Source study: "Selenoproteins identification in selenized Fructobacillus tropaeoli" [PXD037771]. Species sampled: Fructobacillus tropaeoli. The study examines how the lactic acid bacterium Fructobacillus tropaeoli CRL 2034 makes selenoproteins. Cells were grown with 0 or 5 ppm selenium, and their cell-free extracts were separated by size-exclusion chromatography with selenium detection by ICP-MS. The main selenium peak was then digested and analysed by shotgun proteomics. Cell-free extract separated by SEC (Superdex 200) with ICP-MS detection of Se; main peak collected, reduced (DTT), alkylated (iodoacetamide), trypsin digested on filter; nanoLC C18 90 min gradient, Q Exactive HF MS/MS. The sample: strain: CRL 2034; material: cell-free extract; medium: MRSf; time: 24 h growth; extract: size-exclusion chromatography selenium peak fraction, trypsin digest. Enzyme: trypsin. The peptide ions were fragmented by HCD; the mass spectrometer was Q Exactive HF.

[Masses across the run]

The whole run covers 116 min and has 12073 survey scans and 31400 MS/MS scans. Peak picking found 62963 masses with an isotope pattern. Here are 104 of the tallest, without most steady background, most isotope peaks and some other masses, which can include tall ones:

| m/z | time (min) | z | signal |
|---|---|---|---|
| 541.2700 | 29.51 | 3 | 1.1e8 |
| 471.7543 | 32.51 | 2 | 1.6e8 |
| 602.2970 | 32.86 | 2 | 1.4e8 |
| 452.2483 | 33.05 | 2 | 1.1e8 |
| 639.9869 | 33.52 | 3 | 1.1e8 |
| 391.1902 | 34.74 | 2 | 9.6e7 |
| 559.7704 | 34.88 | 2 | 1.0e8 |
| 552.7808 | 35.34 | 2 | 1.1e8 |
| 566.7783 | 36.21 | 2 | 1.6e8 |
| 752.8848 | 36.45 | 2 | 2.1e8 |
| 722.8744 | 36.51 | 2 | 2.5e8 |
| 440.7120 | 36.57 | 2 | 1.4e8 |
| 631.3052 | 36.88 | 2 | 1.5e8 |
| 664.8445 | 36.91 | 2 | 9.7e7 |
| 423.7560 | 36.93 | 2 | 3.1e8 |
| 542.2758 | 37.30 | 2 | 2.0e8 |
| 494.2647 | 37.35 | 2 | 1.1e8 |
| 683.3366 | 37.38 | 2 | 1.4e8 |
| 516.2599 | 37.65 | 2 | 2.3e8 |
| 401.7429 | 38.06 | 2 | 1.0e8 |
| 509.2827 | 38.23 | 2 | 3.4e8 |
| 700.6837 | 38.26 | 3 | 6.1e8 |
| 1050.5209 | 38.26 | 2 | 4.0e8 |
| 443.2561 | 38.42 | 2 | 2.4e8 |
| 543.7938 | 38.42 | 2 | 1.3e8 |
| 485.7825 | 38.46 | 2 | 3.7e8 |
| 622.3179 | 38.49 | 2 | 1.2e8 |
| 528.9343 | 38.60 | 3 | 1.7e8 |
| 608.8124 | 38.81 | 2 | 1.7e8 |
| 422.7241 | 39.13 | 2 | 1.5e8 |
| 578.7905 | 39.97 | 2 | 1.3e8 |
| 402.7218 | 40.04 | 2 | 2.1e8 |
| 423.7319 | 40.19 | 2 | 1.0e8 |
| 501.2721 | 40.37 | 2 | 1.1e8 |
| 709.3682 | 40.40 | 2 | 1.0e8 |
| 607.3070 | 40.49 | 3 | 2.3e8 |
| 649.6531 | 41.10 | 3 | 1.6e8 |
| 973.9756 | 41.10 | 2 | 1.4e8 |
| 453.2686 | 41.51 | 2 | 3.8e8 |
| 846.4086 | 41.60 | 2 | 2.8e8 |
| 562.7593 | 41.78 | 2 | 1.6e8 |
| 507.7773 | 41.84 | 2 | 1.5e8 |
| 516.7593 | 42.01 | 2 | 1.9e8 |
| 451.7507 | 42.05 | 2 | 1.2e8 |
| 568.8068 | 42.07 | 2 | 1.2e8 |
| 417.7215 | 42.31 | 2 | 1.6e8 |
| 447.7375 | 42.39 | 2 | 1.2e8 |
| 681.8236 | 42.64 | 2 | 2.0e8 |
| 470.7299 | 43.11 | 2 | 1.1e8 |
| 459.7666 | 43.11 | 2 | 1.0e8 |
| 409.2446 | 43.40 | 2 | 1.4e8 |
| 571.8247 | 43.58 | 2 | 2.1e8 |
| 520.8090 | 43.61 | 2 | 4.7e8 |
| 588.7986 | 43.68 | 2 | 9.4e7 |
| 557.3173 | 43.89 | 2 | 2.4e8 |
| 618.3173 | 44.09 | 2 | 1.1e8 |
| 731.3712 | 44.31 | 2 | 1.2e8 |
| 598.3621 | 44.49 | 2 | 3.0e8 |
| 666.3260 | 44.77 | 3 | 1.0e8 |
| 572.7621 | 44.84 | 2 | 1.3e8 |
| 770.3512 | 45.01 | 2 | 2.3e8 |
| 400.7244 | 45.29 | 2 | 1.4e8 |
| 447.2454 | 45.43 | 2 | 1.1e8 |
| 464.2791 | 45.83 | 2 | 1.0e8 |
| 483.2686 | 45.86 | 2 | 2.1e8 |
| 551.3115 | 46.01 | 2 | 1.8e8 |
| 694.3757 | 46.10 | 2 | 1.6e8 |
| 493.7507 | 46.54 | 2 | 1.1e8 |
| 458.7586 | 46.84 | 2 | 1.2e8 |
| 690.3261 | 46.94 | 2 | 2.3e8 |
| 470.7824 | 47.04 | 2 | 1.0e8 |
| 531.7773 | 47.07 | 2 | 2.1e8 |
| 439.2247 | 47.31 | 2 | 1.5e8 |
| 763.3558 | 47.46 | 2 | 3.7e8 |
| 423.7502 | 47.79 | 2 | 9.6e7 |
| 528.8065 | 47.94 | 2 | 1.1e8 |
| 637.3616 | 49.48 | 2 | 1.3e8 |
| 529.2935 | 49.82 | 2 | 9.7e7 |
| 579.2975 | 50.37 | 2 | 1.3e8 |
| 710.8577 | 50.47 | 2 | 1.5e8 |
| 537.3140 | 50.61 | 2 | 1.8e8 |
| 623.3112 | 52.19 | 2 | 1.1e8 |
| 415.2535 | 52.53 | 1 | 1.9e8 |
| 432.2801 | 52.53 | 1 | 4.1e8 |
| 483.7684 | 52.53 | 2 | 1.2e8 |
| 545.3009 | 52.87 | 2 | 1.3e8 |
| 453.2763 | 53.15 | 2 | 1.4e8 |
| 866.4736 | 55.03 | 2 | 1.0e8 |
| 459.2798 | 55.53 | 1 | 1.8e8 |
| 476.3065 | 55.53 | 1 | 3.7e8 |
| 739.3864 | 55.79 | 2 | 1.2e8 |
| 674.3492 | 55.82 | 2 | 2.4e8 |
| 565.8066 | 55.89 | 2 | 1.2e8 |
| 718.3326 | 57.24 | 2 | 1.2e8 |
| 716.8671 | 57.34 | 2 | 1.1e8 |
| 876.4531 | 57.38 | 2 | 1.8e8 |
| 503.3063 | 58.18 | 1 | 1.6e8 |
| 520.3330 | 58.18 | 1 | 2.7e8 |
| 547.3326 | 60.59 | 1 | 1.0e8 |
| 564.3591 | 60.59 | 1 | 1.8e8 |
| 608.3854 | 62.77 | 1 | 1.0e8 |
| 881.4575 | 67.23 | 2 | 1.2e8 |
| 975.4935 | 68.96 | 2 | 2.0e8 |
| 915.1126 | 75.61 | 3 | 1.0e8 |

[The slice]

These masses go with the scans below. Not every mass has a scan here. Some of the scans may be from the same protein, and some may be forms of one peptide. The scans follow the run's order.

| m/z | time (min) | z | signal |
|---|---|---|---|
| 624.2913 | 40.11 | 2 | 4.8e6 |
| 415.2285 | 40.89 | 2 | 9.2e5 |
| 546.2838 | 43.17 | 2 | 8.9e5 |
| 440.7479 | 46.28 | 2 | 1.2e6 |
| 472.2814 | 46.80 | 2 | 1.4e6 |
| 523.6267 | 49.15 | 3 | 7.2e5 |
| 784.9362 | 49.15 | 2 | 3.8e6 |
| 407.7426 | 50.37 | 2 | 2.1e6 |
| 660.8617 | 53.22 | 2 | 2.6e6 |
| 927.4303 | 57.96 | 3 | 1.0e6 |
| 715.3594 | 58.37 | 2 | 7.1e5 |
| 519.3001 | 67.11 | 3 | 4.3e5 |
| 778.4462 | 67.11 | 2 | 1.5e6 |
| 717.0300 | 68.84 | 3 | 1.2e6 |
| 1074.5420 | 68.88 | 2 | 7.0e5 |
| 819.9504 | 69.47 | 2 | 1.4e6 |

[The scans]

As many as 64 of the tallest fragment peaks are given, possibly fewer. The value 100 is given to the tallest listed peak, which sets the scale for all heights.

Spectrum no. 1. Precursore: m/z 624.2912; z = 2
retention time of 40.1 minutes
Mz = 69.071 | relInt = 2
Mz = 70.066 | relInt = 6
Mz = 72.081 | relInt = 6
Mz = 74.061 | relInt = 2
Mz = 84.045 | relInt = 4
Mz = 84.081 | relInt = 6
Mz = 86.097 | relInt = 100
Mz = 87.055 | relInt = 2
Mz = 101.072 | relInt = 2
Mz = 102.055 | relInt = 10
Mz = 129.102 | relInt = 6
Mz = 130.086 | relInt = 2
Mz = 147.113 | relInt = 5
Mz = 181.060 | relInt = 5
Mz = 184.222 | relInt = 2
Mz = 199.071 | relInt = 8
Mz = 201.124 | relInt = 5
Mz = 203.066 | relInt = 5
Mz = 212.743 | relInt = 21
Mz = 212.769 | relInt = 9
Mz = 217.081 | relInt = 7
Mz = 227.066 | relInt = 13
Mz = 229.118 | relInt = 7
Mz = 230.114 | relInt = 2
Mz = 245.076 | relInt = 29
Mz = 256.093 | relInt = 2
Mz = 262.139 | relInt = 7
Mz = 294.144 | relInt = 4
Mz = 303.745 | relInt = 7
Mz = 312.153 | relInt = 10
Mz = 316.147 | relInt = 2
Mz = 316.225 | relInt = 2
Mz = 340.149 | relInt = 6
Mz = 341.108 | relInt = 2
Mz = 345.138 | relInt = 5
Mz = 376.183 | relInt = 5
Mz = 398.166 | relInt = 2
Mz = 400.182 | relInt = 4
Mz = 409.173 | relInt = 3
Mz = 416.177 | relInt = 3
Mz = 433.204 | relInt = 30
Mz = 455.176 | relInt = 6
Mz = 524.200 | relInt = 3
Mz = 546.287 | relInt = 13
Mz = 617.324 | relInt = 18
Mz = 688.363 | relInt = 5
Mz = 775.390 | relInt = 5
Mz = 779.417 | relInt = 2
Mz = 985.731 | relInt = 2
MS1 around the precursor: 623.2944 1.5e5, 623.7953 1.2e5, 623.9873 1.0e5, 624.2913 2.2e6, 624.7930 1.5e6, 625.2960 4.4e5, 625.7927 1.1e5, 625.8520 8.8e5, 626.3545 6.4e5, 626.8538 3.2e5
Matched peaks:
84.045	Imm-E-H2O
84.081	Imm-K-NH3
86.097	Imm-L/I
87.055	Imm-N
102.055	a1
129.102	y1-H2O
130.086	y1-NH3
147.113	y1
201.124	internal DI-CO
203.066	internal DS
217.081	a2
227.066	b2-H2O
229.118	internal DI
230.114	internal SAA
245.076	b2
262.139	y2
316.147	internal IDS
340.149	b3-H2O
345.138	internal DSAA
376.183	y3
400.182	internal LGND
416.177	y4-NH3
433.204	y4
455.176	b4-H2O
546.287	y5
617.324	y6
688.363	y7
775.390	y8
ID: EDIDSAALGNDK, probability 0.99
From: Uncharacterized NAD(P)/FAD-binding protein YdhS (YdhS) (R53137_KAKDMLNK_00997, A0ABN9YTP5)

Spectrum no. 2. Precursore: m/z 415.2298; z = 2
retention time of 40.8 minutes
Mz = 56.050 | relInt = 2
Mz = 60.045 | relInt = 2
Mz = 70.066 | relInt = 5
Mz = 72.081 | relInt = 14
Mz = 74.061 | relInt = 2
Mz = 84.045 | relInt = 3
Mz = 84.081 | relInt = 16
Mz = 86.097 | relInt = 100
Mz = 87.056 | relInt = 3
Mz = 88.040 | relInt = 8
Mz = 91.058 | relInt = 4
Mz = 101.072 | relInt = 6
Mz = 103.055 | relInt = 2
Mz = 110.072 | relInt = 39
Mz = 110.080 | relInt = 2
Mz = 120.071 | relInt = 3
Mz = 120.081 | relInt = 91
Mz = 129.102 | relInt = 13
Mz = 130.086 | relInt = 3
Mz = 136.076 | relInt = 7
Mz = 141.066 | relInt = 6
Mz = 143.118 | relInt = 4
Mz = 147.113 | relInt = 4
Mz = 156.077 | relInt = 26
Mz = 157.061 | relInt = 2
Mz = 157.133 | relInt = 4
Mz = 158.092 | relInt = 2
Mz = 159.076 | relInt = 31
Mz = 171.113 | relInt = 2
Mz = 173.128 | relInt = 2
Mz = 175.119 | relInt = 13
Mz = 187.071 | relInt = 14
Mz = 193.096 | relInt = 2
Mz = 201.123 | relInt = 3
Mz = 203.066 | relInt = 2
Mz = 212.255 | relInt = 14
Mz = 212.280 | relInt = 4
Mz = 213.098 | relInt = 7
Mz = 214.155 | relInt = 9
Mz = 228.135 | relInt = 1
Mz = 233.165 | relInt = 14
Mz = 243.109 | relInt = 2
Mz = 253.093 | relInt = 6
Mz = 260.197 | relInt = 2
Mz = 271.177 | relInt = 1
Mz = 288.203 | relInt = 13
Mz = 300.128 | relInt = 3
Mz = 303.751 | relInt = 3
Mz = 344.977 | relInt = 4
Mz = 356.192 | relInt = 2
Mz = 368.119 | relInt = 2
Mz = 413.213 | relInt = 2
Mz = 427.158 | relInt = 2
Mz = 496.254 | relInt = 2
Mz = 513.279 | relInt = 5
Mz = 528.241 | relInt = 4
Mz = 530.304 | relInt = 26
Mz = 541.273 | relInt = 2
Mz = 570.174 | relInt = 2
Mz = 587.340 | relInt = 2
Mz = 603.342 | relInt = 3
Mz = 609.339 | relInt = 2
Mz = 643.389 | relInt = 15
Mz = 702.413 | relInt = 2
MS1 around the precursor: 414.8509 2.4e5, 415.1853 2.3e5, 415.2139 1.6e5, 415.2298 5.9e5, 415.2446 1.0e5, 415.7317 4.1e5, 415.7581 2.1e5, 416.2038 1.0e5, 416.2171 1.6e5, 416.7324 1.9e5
Matched peaks:
84.045	Imm-Q-NH3
86.097	Imm-L/I
87.056	Imm-N
88.040	a1
101.072	Imm-Q
158.092	y1-NH3
159.076	a2
175.119	y1
187.071	b2
271.177	y2-NH3
288.203	y2
356.192	internal LNQ
513.279	y4-NH3
530.304	y4
643.389	y5
ID: DALNQLR, probability 0.60; else other, probability 0.40
From: Amidophosphoribosyltransferase (purF, A0ABN9YYV0), if the peptide is right

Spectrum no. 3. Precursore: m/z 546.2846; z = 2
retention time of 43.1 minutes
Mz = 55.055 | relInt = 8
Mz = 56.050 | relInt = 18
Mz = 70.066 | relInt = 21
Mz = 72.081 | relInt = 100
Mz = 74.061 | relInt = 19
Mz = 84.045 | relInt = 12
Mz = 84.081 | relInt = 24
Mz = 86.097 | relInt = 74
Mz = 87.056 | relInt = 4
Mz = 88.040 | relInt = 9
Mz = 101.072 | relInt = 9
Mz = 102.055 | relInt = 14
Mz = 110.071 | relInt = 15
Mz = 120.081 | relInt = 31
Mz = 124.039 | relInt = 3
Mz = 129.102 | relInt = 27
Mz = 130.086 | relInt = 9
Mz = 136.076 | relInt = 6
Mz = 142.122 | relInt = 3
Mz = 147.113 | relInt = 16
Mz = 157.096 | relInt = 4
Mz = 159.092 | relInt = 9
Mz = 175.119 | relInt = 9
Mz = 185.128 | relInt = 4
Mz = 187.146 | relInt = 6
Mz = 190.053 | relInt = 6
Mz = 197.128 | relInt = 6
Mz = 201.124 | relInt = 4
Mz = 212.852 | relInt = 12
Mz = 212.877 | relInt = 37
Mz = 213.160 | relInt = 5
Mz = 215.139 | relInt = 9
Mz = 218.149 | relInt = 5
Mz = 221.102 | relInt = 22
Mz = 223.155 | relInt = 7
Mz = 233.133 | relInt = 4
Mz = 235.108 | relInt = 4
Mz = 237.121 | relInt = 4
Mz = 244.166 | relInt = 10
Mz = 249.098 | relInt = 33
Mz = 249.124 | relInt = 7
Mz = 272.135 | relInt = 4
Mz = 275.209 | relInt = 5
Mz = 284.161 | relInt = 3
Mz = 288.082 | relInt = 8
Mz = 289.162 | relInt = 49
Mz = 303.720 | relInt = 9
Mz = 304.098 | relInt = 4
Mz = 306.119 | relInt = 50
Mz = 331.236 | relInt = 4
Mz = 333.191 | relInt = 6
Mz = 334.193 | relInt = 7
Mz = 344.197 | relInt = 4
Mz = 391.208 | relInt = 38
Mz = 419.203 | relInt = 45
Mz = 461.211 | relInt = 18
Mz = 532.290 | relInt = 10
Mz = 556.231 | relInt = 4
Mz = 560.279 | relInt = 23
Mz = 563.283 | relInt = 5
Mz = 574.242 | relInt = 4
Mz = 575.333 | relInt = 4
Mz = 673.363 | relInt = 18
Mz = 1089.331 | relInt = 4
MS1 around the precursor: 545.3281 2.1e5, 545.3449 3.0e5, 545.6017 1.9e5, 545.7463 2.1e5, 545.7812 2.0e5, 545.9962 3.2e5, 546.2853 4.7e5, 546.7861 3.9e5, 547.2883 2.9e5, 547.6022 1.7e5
Matched peaks:
72.081	Imm-V
84.045	a1
86.097	Imm-L/I
87.056	Imm-N
88.040	Imm-D
101.072	Imm-Q
110.071	Imm-H
129.102	internal VG-CO
157.096	internal VG
175.119	y1
213.160	internal IV
221.102	a2
249.098	b2
272.135	y2-NH3
289.162	y2
306.119	b3
391.208	a4
419.203	b4
461.211	y4
532.290	b5
560.279	y5
673.363	y6
ID: [Gln->pyro-Glu]-QHGLIVGDNR, probability 0.99
From: Uncharacterized NAD(P)/FAD-binding protein YdhS (YdhS) (R53137_KAKDMLNK_00997, A0ABN9YTP5)

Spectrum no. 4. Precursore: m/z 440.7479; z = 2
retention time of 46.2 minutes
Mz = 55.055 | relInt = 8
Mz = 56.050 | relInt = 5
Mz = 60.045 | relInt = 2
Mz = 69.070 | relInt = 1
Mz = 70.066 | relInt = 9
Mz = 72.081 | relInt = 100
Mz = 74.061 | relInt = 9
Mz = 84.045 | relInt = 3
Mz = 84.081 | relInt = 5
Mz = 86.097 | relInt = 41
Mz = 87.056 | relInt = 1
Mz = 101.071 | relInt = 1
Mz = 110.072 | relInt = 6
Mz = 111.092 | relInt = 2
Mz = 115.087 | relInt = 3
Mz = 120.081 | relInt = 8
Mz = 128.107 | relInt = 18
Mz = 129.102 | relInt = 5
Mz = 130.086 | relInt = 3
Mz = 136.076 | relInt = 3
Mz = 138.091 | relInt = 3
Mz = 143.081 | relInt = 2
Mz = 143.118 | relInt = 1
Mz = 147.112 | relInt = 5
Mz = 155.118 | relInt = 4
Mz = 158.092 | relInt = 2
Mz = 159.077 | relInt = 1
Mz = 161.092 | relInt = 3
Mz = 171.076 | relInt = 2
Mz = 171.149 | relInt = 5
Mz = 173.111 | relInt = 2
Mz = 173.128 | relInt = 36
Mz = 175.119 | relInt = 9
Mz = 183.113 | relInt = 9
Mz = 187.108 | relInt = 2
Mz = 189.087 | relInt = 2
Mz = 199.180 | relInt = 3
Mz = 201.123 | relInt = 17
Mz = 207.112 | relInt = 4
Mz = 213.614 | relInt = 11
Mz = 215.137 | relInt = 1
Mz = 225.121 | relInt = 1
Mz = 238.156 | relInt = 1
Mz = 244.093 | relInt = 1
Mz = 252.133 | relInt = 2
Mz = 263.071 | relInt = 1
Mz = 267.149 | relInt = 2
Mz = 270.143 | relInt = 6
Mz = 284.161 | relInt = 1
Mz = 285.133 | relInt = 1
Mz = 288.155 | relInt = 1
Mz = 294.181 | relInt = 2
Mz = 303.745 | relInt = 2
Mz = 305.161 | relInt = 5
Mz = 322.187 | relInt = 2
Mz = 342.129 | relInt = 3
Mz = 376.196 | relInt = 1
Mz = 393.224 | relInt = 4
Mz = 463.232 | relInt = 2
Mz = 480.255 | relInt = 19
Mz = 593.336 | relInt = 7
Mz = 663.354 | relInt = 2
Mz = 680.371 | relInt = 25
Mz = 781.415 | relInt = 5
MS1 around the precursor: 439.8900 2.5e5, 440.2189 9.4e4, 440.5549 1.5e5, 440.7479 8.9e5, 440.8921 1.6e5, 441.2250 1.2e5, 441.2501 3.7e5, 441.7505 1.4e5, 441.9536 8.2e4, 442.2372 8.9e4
Matched peaks:
60.045	Imm-S
72.081	Imm-V
74.061	Imm-T
86.097	Imm-L/I
120.081	Imm-F
158.092	y1-NH3
159.077	internal SA
161.092	internal TS-CO
171.076	internal TS-H2O
173.128	a2
175.119	y1
183.113	b2-H2O
189.087	internal TS
201.123	b2
270.143	b3-H2O
288.155	b3
305.161	y2-NH3
322.187	y2
376.196	y3-NH3
393.224	y3
463.232	y4-NH3
480.255	y4
593.336	y5
680.371	y6
781.415	y7
ID: VTSLSAFR, probability 0.99
From: Uncharacterized NAD(P)/FAD-binding protein YdhS (YdhS) (R53137_KAKDMLNK_00997, A0ABN9YTP5)

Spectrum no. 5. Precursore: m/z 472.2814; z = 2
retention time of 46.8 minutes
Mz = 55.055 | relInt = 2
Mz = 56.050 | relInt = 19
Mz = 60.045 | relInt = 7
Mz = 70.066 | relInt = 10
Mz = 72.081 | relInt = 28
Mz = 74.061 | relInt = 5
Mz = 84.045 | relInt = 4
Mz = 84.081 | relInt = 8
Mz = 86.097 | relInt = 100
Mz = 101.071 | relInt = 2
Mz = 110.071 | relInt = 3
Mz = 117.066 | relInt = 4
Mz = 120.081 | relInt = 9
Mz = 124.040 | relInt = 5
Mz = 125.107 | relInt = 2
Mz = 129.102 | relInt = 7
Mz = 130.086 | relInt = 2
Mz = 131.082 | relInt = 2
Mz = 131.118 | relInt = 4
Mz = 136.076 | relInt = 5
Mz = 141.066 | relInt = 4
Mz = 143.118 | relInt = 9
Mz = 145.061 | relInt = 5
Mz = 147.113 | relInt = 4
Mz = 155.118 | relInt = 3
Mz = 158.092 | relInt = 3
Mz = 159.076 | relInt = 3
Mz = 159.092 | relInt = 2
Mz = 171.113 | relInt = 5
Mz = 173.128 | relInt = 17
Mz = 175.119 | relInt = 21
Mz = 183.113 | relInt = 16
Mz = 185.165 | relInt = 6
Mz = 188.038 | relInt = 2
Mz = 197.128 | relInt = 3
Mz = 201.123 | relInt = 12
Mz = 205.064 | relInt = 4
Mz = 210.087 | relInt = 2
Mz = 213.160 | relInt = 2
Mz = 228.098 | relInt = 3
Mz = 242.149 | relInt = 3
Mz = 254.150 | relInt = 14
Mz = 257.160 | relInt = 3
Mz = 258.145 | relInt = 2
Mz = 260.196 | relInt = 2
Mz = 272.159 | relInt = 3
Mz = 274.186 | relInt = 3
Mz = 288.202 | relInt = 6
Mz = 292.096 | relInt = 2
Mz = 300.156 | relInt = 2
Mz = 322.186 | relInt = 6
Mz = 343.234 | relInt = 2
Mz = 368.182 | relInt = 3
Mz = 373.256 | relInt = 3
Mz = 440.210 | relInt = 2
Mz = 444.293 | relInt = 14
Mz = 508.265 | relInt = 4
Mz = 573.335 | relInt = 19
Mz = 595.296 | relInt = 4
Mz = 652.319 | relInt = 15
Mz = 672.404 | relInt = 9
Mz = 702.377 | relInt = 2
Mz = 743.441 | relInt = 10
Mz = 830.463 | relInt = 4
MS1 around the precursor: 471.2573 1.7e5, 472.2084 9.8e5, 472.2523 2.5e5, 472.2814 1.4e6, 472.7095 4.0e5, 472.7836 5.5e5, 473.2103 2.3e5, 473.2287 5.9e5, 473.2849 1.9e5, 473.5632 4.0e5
Matched peaks:
60.045	Imm-S
72.081	Imm-V
84.045	Imm-E-H2O
86.097	Imm-L/I
131.082	internal SA-CO
141.066	internal SA-H2O
143.118	internal AV-CO
158.092	y1-NH3
159.076	internal SA
171.113	internal AV
173.128	a2
175.119	y1
183.113	b2-H2O
201.123	b2
254.150	b3-H2O
257.160	y2-NH3
258.145	internal SAV
272.159	b3
274.186	y2
300.156	internal AVE
373.256	y3
444.293	y4
573.335	y5
672.404	y6
743.441	y7
ID: LSAVEAVVR, probability 0.99
From: Amidophosphoribosyltransferase (purF, A0ABN9YYV0)
Likely also present: SGM[Oxidation]GSWFR/2 at m/z 472.21, with b2 145.061, b3 292.096, y2 322.186, y3 508.265, y4 595.296, y5 652.319

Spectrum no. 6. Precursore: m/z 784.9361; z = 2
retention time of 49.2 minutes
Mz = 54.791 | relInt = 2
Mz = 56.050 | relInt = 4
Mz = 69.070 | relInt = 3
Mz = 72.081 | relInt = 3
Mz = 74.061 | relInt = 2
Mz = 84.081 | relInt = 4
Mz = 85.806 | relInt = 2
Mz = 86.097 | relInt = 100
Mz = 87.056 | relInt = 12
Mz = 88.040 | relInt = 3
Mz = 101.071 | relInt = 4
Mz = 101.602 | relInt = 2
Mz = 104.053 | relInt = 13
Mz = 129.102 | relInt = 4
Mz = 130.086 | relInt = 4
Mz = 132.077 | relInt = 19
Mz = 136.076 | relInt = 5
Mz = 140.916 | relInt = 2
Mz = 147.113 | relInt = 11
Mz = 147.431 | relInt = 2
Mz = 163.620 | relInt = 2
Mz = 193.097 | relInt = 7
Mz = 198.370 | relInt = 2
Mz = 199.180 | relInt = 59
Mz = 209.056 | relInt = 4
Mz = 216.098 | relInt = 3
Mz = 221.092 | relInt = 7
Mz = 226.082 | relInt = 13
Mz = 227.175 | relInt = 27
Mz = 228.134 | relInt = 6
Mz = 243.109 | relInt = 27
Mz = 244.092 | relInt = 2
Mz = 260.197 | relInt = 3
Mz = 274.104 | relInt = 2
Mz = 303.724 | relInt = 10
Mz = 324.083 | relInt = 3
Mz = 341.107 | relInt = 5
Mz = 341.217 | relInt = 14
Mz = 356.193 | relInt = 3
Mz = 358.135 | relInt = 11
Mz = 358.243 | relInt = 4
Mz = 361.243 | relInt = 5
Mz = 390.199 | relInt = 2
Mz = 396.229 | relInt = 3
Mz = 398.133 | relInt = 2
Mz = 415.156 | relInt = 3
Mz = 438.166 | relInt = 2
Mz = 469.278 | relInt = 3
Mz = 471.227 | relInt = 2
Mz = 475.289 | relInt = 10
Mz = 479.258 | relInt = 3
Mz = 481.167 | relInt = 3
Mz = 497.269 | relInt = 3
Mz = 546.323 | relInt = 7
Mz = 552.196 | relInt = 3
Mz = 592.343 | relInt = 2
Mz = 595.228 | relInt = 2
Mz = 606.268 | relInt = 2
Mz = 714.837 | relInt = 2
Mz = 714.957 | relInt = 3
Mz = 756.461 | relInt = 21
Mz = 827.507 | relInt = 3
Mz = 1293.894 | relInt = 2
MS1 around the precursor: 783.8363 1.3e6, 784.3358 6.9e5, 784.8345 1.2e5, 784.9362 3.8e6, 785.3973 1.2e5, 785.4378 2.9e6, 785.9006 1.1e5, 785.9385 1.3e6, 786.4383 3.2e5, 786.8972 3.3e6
Matched peaks:
74.061	Imm-T
84.081	Imm-K-NH3
86.097	Imm-L/I
87.056	Imm-N
88.040	Imm-D
101.071	Imm-Q
129.102	y1-H2O
130.086	y1-NH3
147.113	y1
199.180	a2
216.098	internal NT
227.175	b2
228.134	internal IN
243.109	internal NQ
244.092	internal QD
260.197	y2
274.104	internal DGT
341.217	b3
356.193	internal INQ
358.135	internal NQD
361.243	y3
415.156	internal NQDG
469.278	b4
475.289	y4
497.269	internal PLANT
546.323	y5
756.461	y7
827.507	y8
ID: IINQDGTAPLANTIK, probability 0.99
From: Uncharacterized NAD(P)/FAD-binding protein YdhS (YdhS) (R53137_KAKDMLNK_00997, A0ABN9YTP5)

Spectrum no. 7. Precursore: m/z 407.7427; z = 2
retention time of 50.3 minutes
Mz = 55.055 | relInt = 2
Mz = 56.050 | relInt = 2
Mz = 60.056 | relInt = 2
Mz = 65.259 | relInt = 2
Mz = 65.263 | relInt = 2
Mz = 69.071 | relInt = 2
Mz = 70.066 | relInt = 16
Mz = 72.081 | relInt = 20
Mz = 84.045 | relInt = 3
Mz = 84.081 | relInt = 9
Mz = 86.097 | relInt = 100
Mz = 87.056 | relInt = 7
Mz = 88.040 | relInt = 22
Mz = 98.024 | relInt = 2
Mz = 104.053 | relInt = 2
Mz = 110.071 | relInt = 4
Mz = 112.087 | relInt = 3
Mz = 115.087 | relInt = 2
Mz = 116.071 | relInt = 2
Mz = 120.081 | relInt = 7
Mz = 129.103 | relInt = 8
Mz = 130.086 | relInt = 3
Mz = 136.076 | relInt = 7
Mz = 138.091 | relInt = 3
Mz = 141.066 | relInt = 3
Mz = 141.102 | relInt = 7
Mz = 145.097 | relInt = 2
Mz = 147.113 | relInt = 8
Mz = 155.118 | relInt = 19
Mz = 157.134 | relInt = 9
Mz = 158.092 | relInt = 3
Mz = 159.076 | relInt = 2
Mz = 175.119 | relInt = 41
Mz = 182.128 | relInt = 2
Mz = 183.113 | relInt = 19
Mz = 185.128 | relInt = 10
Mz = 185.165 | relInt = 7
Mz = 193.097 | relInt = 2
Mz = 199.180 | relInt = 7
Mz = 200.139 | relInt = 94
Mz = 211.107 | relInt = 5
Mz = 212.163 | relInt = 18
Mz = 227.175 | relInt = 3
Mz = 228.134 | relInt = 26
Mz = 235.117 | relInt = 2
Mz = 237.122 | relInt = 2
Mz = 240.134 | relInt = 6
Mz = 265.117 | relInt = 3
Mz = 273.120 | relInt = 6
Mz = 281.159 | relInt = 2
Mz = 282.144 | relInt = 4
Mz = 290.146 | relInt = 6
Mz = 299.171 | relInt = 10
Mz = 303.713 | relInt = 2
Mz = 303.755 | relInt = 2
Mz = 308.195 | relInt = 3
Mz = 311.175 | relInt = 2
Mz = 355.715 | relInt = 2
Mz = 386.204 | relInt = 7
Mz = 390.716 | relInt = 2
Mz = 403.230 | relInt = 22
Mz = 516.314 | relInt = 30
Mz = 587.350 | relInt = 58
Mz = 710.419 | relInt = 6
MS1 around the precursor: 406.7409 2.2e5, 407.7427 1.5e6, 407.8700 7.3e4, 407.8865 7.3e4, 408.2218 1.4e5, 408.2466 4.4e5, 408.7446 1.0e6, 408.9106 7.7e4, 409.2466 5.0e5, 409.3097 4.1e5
Matched peaks:
86.097	Imm-L/I
87.056	a1
88.040	Imm-D
112.087	Imm-R-NH3
157.134	internal LA-CO
158.092	y1-NH3
175.119	y1
185.128	internal LA
199.180	internal IL-CO
200.139	a2
211.107	b2-NH3
227.175	internal IL
228.134	b2
273.120	y2-NH3
281.159	b3-H2O
282.144	b3-NH3
290.146	y2
299.171	b3
386.204	y3-NH3
403.230	y3
516.314	y4
587.350	y5
ID: NLAILDR, probability 0.99
From: Uncharacterized NAD(P)/FAD-binding protein YdhS (YdhS) (R53137_KAKDMLNK_00997, A0ABN9YTP5)

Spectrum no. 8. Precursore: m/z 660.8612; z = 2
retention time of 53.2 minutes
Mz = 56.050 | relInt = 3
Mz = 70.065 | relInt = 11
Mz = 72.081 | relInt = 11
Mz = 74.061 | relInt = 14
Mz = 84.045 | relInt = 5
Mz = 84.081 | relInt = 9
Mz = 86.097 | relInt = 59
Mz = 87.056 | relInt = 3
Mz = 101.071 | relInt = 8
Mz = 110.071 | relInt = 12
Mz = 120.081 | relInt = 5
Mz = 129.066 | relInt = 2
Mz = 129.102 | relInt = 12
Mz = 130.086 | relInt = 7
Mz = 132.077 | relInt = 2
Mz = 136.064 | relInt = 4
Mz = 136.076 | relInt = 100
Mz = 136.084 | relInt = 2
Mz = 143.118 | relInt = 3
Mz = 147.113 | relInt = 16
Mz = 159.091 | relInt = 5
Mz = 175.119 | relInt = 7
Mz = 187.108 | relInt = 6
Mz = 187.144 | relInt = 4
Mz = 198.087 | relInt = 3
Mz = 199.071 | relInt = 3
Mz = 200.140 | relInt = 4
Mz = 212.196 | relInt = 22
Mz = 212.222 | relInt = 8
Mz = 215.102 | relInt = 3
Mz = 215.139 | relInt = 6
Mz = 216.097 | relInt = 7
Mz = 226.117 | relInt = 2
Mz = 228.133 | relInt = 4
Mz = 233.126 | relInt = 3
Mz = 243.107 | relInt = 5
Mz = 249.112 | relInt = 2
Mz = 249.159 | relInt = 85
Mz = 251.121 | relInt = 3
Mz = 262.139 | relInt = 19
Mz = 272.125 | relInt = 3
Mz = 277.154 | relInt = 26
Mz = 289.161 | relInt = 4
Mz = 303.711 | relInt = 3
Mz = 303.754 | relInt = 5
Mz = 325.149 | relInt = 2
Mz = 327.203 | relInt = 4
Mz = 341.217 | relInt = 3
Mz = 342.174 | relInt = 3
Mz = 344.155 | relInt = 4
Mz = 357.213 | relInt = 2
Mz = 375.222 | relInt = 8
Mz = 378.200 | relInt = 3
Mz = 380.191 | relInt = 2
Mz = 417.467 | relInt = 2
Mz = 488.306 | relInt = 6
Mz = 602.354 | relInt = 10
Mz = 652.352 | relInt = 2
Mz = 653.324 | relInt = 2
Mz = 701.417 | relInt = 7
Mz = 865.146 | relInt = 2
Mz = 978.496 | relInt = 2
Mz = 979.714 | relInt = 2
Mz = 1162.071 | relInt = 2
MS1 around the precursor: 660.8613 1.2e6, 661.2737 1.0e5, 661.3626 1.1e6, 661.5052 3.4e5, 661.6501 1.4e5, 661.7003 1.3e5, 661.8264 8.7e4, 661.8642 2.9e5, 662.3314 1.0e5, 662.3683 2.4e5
Matched peaks:
72.081	Imm-V
74.061	Imm-T
84.045	Imm-Q-NH3
84.081	Imm-K-NH3
86.097	Imm-L/I
87.056	Imm-N
101.071	Imm-Q
129.102	y1-H2O
130.086	y1-NH3
136.076	Imm-Y
147.113	y1
187.144	internal LT-CO
198.087	internal TN-H2O
200.140	internal QV-CO
215.139	internal LT
216.097	internal TN
228.133	internal QV
243.107	internal NQ
249.159	a2
262.139	y2
277.154	b2
327.203	internal VNL
341.217	internal NLL
342.174	internal NQV
344.155	internal TNQ
357.213	y3-H2O
375.222	y3
378.200	b3
488.306	y4
602.354	y5
652.352	precursor-NH3^2+
701.417	y6
ID: YLTNQVNLLDK, probability 0.99
From: Uncharacterized NAD(P)/FAD-binding protein YdhS (YdhS) (R53137_KAKDMLNK_00997, A0ABN9YTP5)

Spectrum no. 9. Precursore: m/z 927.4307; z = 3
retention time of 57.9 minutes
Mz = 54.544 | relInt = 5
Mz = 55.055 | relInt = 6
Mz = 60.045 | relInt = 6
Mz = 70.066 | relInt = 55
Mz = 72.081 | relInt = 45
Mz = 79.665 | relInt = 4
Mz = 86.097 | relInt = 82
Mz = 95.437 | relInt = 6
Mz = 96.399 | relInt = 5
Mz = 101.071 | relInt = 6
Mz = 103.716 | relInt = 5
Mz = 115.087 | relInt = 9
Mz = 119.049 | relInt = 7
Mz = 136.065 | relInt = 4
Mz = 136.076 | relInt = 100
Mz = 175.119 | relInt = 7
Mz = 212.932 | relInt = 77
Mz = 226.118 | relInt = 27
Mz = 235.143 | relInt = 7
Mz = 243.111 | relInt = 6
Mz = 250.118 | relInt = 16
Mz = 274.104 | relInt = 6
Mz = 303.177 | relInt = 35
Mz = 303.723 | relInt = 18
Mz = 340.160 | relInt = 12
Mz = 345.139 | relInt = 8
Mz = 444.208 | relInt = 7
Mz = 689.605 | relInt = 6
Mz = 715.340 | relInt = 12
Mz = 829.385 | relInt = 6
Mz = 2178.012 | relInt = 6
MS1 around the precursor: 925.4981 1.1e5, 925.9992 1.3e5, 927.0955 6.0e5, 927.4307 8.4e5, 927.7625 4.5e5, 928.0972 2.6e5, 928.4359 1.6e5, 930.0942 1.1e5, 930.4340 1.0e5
Matched peaks:
60.045	Imm-S
70.066	Imm-P
72.081	Imm-V
86.097	Imm-L/I
101.071	Imm-Q
136.076	Imm-Y
175.119	y1
226.118	internal PQ
243.111	internal QN
274.104	internal SGE
303.177	y2
340.160	internal PQN
345.139	b4
444.208	b5
715.340	y6
829.385	y7
ID: ASGEVTFDEEPTSLYVPQNPAEDQR as its M+1 isotope, probability 0.90
From: Amidophosphoribosyltransferase (purF, A0ABN9YYV0)

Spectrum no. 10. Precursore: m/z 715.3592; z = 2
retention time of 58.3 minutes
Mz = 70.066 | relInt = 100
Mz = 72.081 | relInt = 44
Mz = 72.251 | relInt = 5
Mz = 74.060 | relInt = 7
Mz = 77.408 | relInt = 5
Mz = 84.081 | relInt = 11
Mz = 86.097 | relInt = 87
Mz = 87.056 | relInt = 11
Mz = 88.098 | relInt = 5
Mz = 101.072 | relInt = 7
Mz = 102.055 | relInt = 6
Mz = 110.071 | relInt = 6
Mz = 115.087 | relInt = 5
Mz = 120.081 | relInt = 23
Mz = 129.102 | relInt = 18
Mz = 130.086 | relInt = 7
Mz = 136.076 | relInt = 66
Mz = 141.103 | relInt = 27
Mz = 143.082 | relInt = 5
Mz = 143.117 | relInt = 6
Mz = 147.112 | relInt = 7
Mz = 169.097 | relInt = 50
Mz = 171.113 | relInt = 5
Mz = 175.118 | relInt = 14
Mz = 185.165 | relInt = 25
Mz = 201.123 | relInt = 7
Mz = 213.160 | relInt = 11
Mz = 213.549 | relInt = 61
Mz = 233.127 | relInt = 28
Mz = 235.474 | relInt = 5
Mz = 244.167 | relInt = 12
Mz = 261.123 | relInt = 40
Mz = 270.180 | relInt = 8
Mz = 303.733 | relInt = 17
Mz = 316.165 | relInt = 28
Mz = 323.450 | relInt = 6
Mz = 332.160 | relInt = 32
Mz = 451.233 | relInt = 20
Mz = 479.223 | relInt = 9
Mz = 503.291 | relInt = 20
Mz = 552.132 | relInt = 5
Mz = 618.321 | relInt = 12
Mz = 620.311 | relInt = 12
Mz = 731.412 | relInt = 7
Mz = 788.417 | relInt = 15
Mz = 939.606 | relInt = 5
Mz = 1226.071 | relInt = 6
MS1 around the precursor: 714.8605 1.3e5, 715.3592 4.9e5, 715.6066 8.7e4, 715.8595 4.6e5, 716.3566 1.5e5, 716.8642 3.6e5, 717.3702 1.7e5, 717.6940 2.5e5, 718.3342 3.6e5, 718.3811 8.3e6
Matched peaks:
70.066	Imm-P
72.081	Imm-V
74.060	Imm-T
86.097	Imm-L/I
101.072	Imm-Q
120.081	Imm-F
136.076	Imm-Y
141.103	internal PA-CO
143.117	internal GI-CO
169.097	internal PA
171.113	internal GI
175.118	y1
233.127	a2
261.123	b2
316.165	internal PAF
332.160	b3
451.233	a4
479.223	b4
503.291	y4
618.321	y5
731.412	y6
788.417	y7
ID: YPAFYGIDVQTR, probability 0.99
From: Amidophosphoribosyltransferase (purF, A0ABN9YYV0)

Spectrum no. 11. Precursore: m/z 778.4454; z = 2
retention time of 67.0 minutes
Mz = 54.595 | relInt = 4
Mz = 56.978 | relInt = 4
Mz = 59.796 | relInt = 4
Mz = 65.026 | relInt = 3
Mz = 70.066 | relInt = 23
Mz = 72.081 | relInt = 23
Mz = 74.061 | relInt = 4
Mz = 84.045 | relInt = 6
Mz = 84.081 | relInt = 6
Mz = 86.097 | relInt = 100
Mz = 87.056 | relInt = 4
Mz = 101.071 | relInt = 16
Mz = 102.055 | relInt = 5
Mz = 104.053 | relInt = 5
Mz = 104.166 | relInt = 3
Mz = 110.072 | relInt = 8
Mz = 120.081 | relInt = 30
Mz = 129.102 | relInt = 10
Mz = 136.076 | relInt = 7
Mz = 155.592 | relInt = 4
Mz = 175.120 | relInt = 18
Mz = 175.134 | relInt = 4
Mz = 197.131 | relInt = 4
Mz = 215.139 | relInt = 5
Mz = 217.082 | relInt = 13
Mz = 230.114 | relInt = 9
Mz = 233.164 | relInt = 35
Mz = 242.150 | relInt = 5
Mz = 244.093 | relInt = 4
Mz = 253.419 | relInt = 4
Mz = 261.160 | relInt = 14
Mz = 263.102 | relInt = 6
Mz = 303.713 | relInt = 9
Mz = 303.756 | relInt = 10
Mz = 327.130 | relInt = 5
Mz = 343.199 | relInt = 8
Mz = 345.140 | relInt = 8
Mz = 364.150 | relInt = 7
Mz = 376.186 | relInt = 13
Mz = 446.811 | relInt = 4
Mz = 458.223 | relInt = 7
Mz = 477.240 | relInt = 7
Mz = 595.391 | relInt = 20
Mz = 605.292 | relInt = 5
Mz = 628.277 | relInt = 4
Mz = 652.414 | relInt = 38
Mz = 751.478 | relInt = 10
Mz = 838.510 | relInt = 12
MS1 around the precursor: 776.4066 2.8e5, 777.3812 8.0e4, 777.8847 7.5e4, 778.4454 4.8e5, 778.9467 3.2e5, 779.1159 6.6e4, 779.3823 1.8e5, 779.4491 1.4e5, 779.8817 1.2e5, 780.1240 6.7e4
Matched peaks:
70.066	Imm-P
72.081	Imm-V
74.061	Imm-T
84.045	Imm-Q-NH3
86.097	Imm-L/I
101.071	Imm-Q
120.081	Imm-F
175.120	y1
217.082	internal DT
230.114	internal TQ
233.164	a2
242.150	internal QL
261.160	b2
263.102	internal FD
327.130	internal DTQ-H2O
343.199	internal TQL
345.140	internal DTQ
364.150	internal FDT
376.186	b3
458.223	internal DTQL
477.240	b4
595.391	y5
605.292	b5
652.414	y6
751.478	y7
838.510	y8
ID: LFDTQLSVGPPLIR, probability 0.99
From: Uncharacterized NAD(P)/FAD-binding protein YdhS (YdhS) (R53137_KAKDMLNK_00997, A0ABN9YTP5)

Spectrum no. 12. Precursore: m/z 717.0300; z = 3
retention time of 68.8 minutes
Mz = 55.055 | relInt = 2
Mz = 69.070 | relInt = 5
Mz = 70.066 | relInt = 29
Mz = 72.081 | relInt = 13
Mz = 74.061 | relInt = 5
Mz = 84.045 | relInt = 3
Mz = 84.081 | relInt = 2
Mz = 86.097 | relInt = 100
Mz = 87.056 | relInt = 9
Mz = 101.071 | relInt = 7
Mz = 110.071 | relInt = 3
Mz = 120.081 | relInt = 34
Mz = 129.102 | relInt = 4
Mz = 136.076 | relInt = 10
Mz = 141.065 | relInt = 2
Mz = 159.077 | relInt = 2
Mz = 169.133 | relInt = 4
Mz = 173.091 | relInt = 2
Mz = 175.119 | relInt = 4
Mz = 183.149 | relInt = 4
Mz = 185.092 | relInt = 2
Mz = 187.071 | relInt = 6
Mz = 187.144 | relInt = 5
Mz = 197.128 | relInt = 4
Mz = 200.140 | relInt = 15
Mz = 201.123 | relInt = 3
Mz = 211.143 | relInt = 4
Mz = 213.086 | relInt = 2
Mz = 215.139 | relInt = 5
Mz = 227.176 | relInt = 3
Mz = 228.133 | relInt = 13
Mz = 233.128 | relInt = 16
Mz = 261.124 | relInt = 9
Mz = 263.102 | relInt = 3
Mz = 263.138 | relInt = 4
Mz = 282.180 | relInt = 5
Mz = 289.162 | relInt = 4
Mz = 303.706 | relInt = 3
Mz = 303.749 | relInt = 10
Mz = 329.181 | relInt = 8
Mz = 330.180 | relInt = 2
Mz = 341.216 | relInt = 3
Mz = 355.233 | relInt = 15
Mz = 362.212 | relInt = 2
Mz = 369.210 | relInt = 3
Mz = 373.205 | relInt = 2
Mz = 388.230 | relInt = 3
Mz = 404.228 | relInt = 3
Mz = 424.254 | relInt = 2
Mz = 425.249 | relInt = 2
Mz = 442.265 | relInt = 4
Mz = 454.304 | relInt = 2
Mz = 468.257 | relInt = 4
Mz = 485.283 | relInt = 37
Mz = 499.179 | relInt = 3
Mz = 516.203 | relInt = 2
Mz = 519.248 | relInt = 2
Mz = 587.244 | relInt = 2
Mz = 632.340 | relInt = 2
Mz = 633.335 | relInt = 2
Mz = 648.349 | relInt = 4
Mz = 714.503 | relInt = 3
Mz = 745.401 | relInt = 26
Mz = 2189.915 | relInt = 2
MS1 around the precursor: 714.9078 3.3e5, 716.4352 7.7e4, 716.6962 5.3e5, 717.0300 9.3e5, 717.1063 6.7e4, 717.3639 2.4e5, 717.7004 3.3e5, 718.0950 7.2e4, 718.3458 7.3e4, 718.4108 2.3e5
Matched peaks:
70.066	Imm-P
72.081	Imm-V
74.061	Imm-T
84.045	Imm-Q-NH3
86.097	Imm-L/I
87.056	Imm-N
101.071	Imm-Q
120.081	Imm-F
136.076	Imm-Y
159.077	a2
169.133	internal PV-CO
175.119	y1
185.092	internal DP-CO
187.071	b2
187.144	internal LT-CO
197.128	internal PV
200.140	internal IN-CO
213.086	internal DP
215.139	internal LT
228.133	internal IN
233.128	internal PY-CO
261.124	internal PY
263.102	internal FD
289.162	y3
329.181	internal TIN
341.216	internal INI
373.205	y7^2+
388.230	y4
442.265	internal LTIN
468.257	y5-NH3
485.283	y5
499.179	b5-NH3
516.203	b5
587.244	b6
648.349	y6
745.401	y7
ID: ADSNQALTINIFDPYPVGGR as its M+1 isotope, probability 0.90
From: Uncharacterized NAD(P)/FAD-binding protein YdhS (YdhS) (R53137_KAKDMLNK_00997, A0ABN9YTP5)

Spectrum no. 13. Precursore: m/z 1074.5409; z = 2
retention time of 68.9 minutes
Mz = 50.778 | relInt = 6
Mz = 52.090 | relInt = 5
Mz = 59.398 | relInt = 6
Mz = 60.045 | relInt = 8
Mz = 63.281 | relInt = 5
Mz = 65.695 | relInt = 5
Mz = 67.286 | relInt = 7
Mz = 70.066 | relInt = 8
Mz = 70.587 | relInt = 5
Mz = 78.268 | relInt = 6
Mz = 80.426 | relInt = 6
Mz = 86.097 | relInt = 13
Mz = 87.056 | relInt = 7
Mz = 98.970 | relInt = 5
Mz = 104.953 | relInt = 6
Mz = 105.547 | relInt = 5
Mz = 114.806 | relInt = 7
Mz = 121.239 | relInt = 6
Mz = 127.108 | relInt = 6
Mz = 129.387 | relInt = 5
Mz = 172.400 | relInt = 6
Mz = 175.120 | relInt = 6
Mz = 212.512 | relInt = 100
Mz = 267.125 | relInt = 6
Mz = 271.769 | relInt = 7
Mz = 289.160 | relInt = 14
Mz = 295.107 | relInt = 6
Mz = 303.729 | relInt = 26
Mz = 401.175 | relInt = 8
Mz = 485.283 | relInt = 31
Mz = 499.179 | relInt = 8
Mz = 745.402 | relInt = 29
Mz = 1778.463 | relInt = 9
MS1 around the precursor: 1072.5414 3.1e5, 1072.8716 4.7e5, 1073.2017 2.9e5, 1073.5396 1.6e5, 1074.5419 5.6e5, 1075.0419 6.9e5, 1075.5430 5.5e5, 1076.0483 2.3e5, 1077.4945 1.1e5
Matched peaks:
60.045	Imm-S
70.066	Imm-P
86.097	Imm-L/I
87.056	Imm-N
175.120	y1
289.160	y3
401.175	internal SNQA
485.283	y5
499.179	b5-NH3
745.402	y7
ID: ADSNQALTINIFDPYPVGGR, probability 0.60; else other, probability 0.40
From: Uncharacterized NAD(P)/FAD-binding protein YdhS (YdhS) (R53137_KAKDMLNK_00997, A0ABN9YTP5), if the peptide is right

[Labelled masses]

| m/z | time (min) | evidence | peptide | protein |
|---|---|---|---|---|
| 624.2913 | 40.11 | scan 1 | EDIDSAALGNDK | Uncharacterized NAD(P)/FAD-binding protein YdhS (YdhS) (A0ABN9YTP5) |
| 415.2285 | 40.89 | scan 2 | DALNQLR (uncertain) | purF, if the peptide is right |
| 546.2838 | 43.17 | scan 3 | [Gln->pyro-Glu]-QHGLIVGDNR | Uncharacterized NAD(P)/FAD-binding protein YdhS (YdhS) (A0ABN9YTP5) |
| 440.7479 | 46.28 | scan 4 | VTSLSAFR | Uncharacterized NAD(P)/FAD-binding protein YdhS (YdhS) (A0ABN9YTP5) |
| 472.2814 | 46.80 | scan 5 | LSAVEAVVR | purF |
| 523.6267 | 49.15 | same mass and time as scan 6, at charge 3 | IINQDGTAPLANTIK | Uncharacterized NAD(P)/FAD-binding protein YdhS (YdhS) (A0ABN9YTP5) |
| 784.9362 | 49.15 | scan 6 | IINQDGTAPLANTIK | Uncharacterized NAD(P)/FAD-binding protein YdhS (YdhS) (A0ABN9YTP5) |
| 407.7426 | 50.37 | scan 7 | NLAILDR | Uncharacterized NAD(P)/FAD-binding protein YdhS (YdhS) (A0ABN9YTP5) |
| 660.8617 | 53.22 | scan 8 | YLTNQVNLLDK | Uncharacterized NAD(P)/FAD-binding protein YdhS (YdhS) (A0ABN9YTP5) |
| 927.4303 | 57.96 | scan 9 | ASGEVTFDEEPTSLYVPQNPAEDQR as its M+1 isotope | purF |
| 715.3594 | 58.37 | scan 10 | YPAFYGIDVQTR | purF |
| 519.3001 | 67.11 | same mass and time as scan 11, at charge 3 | LFDTQLSVGPPLIR | Uncharacterized NAD(P)/FAD-binding protein YdhS (YdhS) (A0ABN9YTP5) |
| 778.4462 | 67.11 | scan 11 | LFDTQLSVGPPLIR | Uncharacterized NAD(P)/FAD-binding protein YdhS (YdhS) (A0ABN9YTP5) |
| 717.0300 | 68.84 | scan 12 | ADSNQALTINIFDPYPVGGR as its M+1 isotope | Uncharacterized NAD(P)/FAD-binding protein YdhS (YdhS) (A0ABN9YTP5) |
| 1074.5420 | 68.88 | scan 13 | ADSNQALTINIFDPYPVGGR (uncertain) | Uncharacterized NAD(P)/FAD-binding protein YdhS (YdhS) (A0ABN9YTP5), if the peptide is right |
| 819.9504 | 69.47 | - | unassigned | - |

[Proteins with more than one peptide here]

- Scans 1, 3, 4, 6, 7, 8, 11 and 12: 8 peptides of Uncharacterized NAD(P)/FAD-binding protein YdhS (YdhS) (R53137_KAKDMLNK_00997, A0ABN9YTP5). These scans cover residues 12-18, 23-42, 331-341, 387-394, 403-414, 454-467 and 534-558 of its 617 residues. Scan 13 may belong here too.
- Scans 5, 9 and 10: 3 peptides of Amidophosphoribosyltransferase (purF, A0ABN9YYV0). These scans cover residues 352-360, 403-414 and 484-508 of its 513 residues. Scan 2 may belong here too.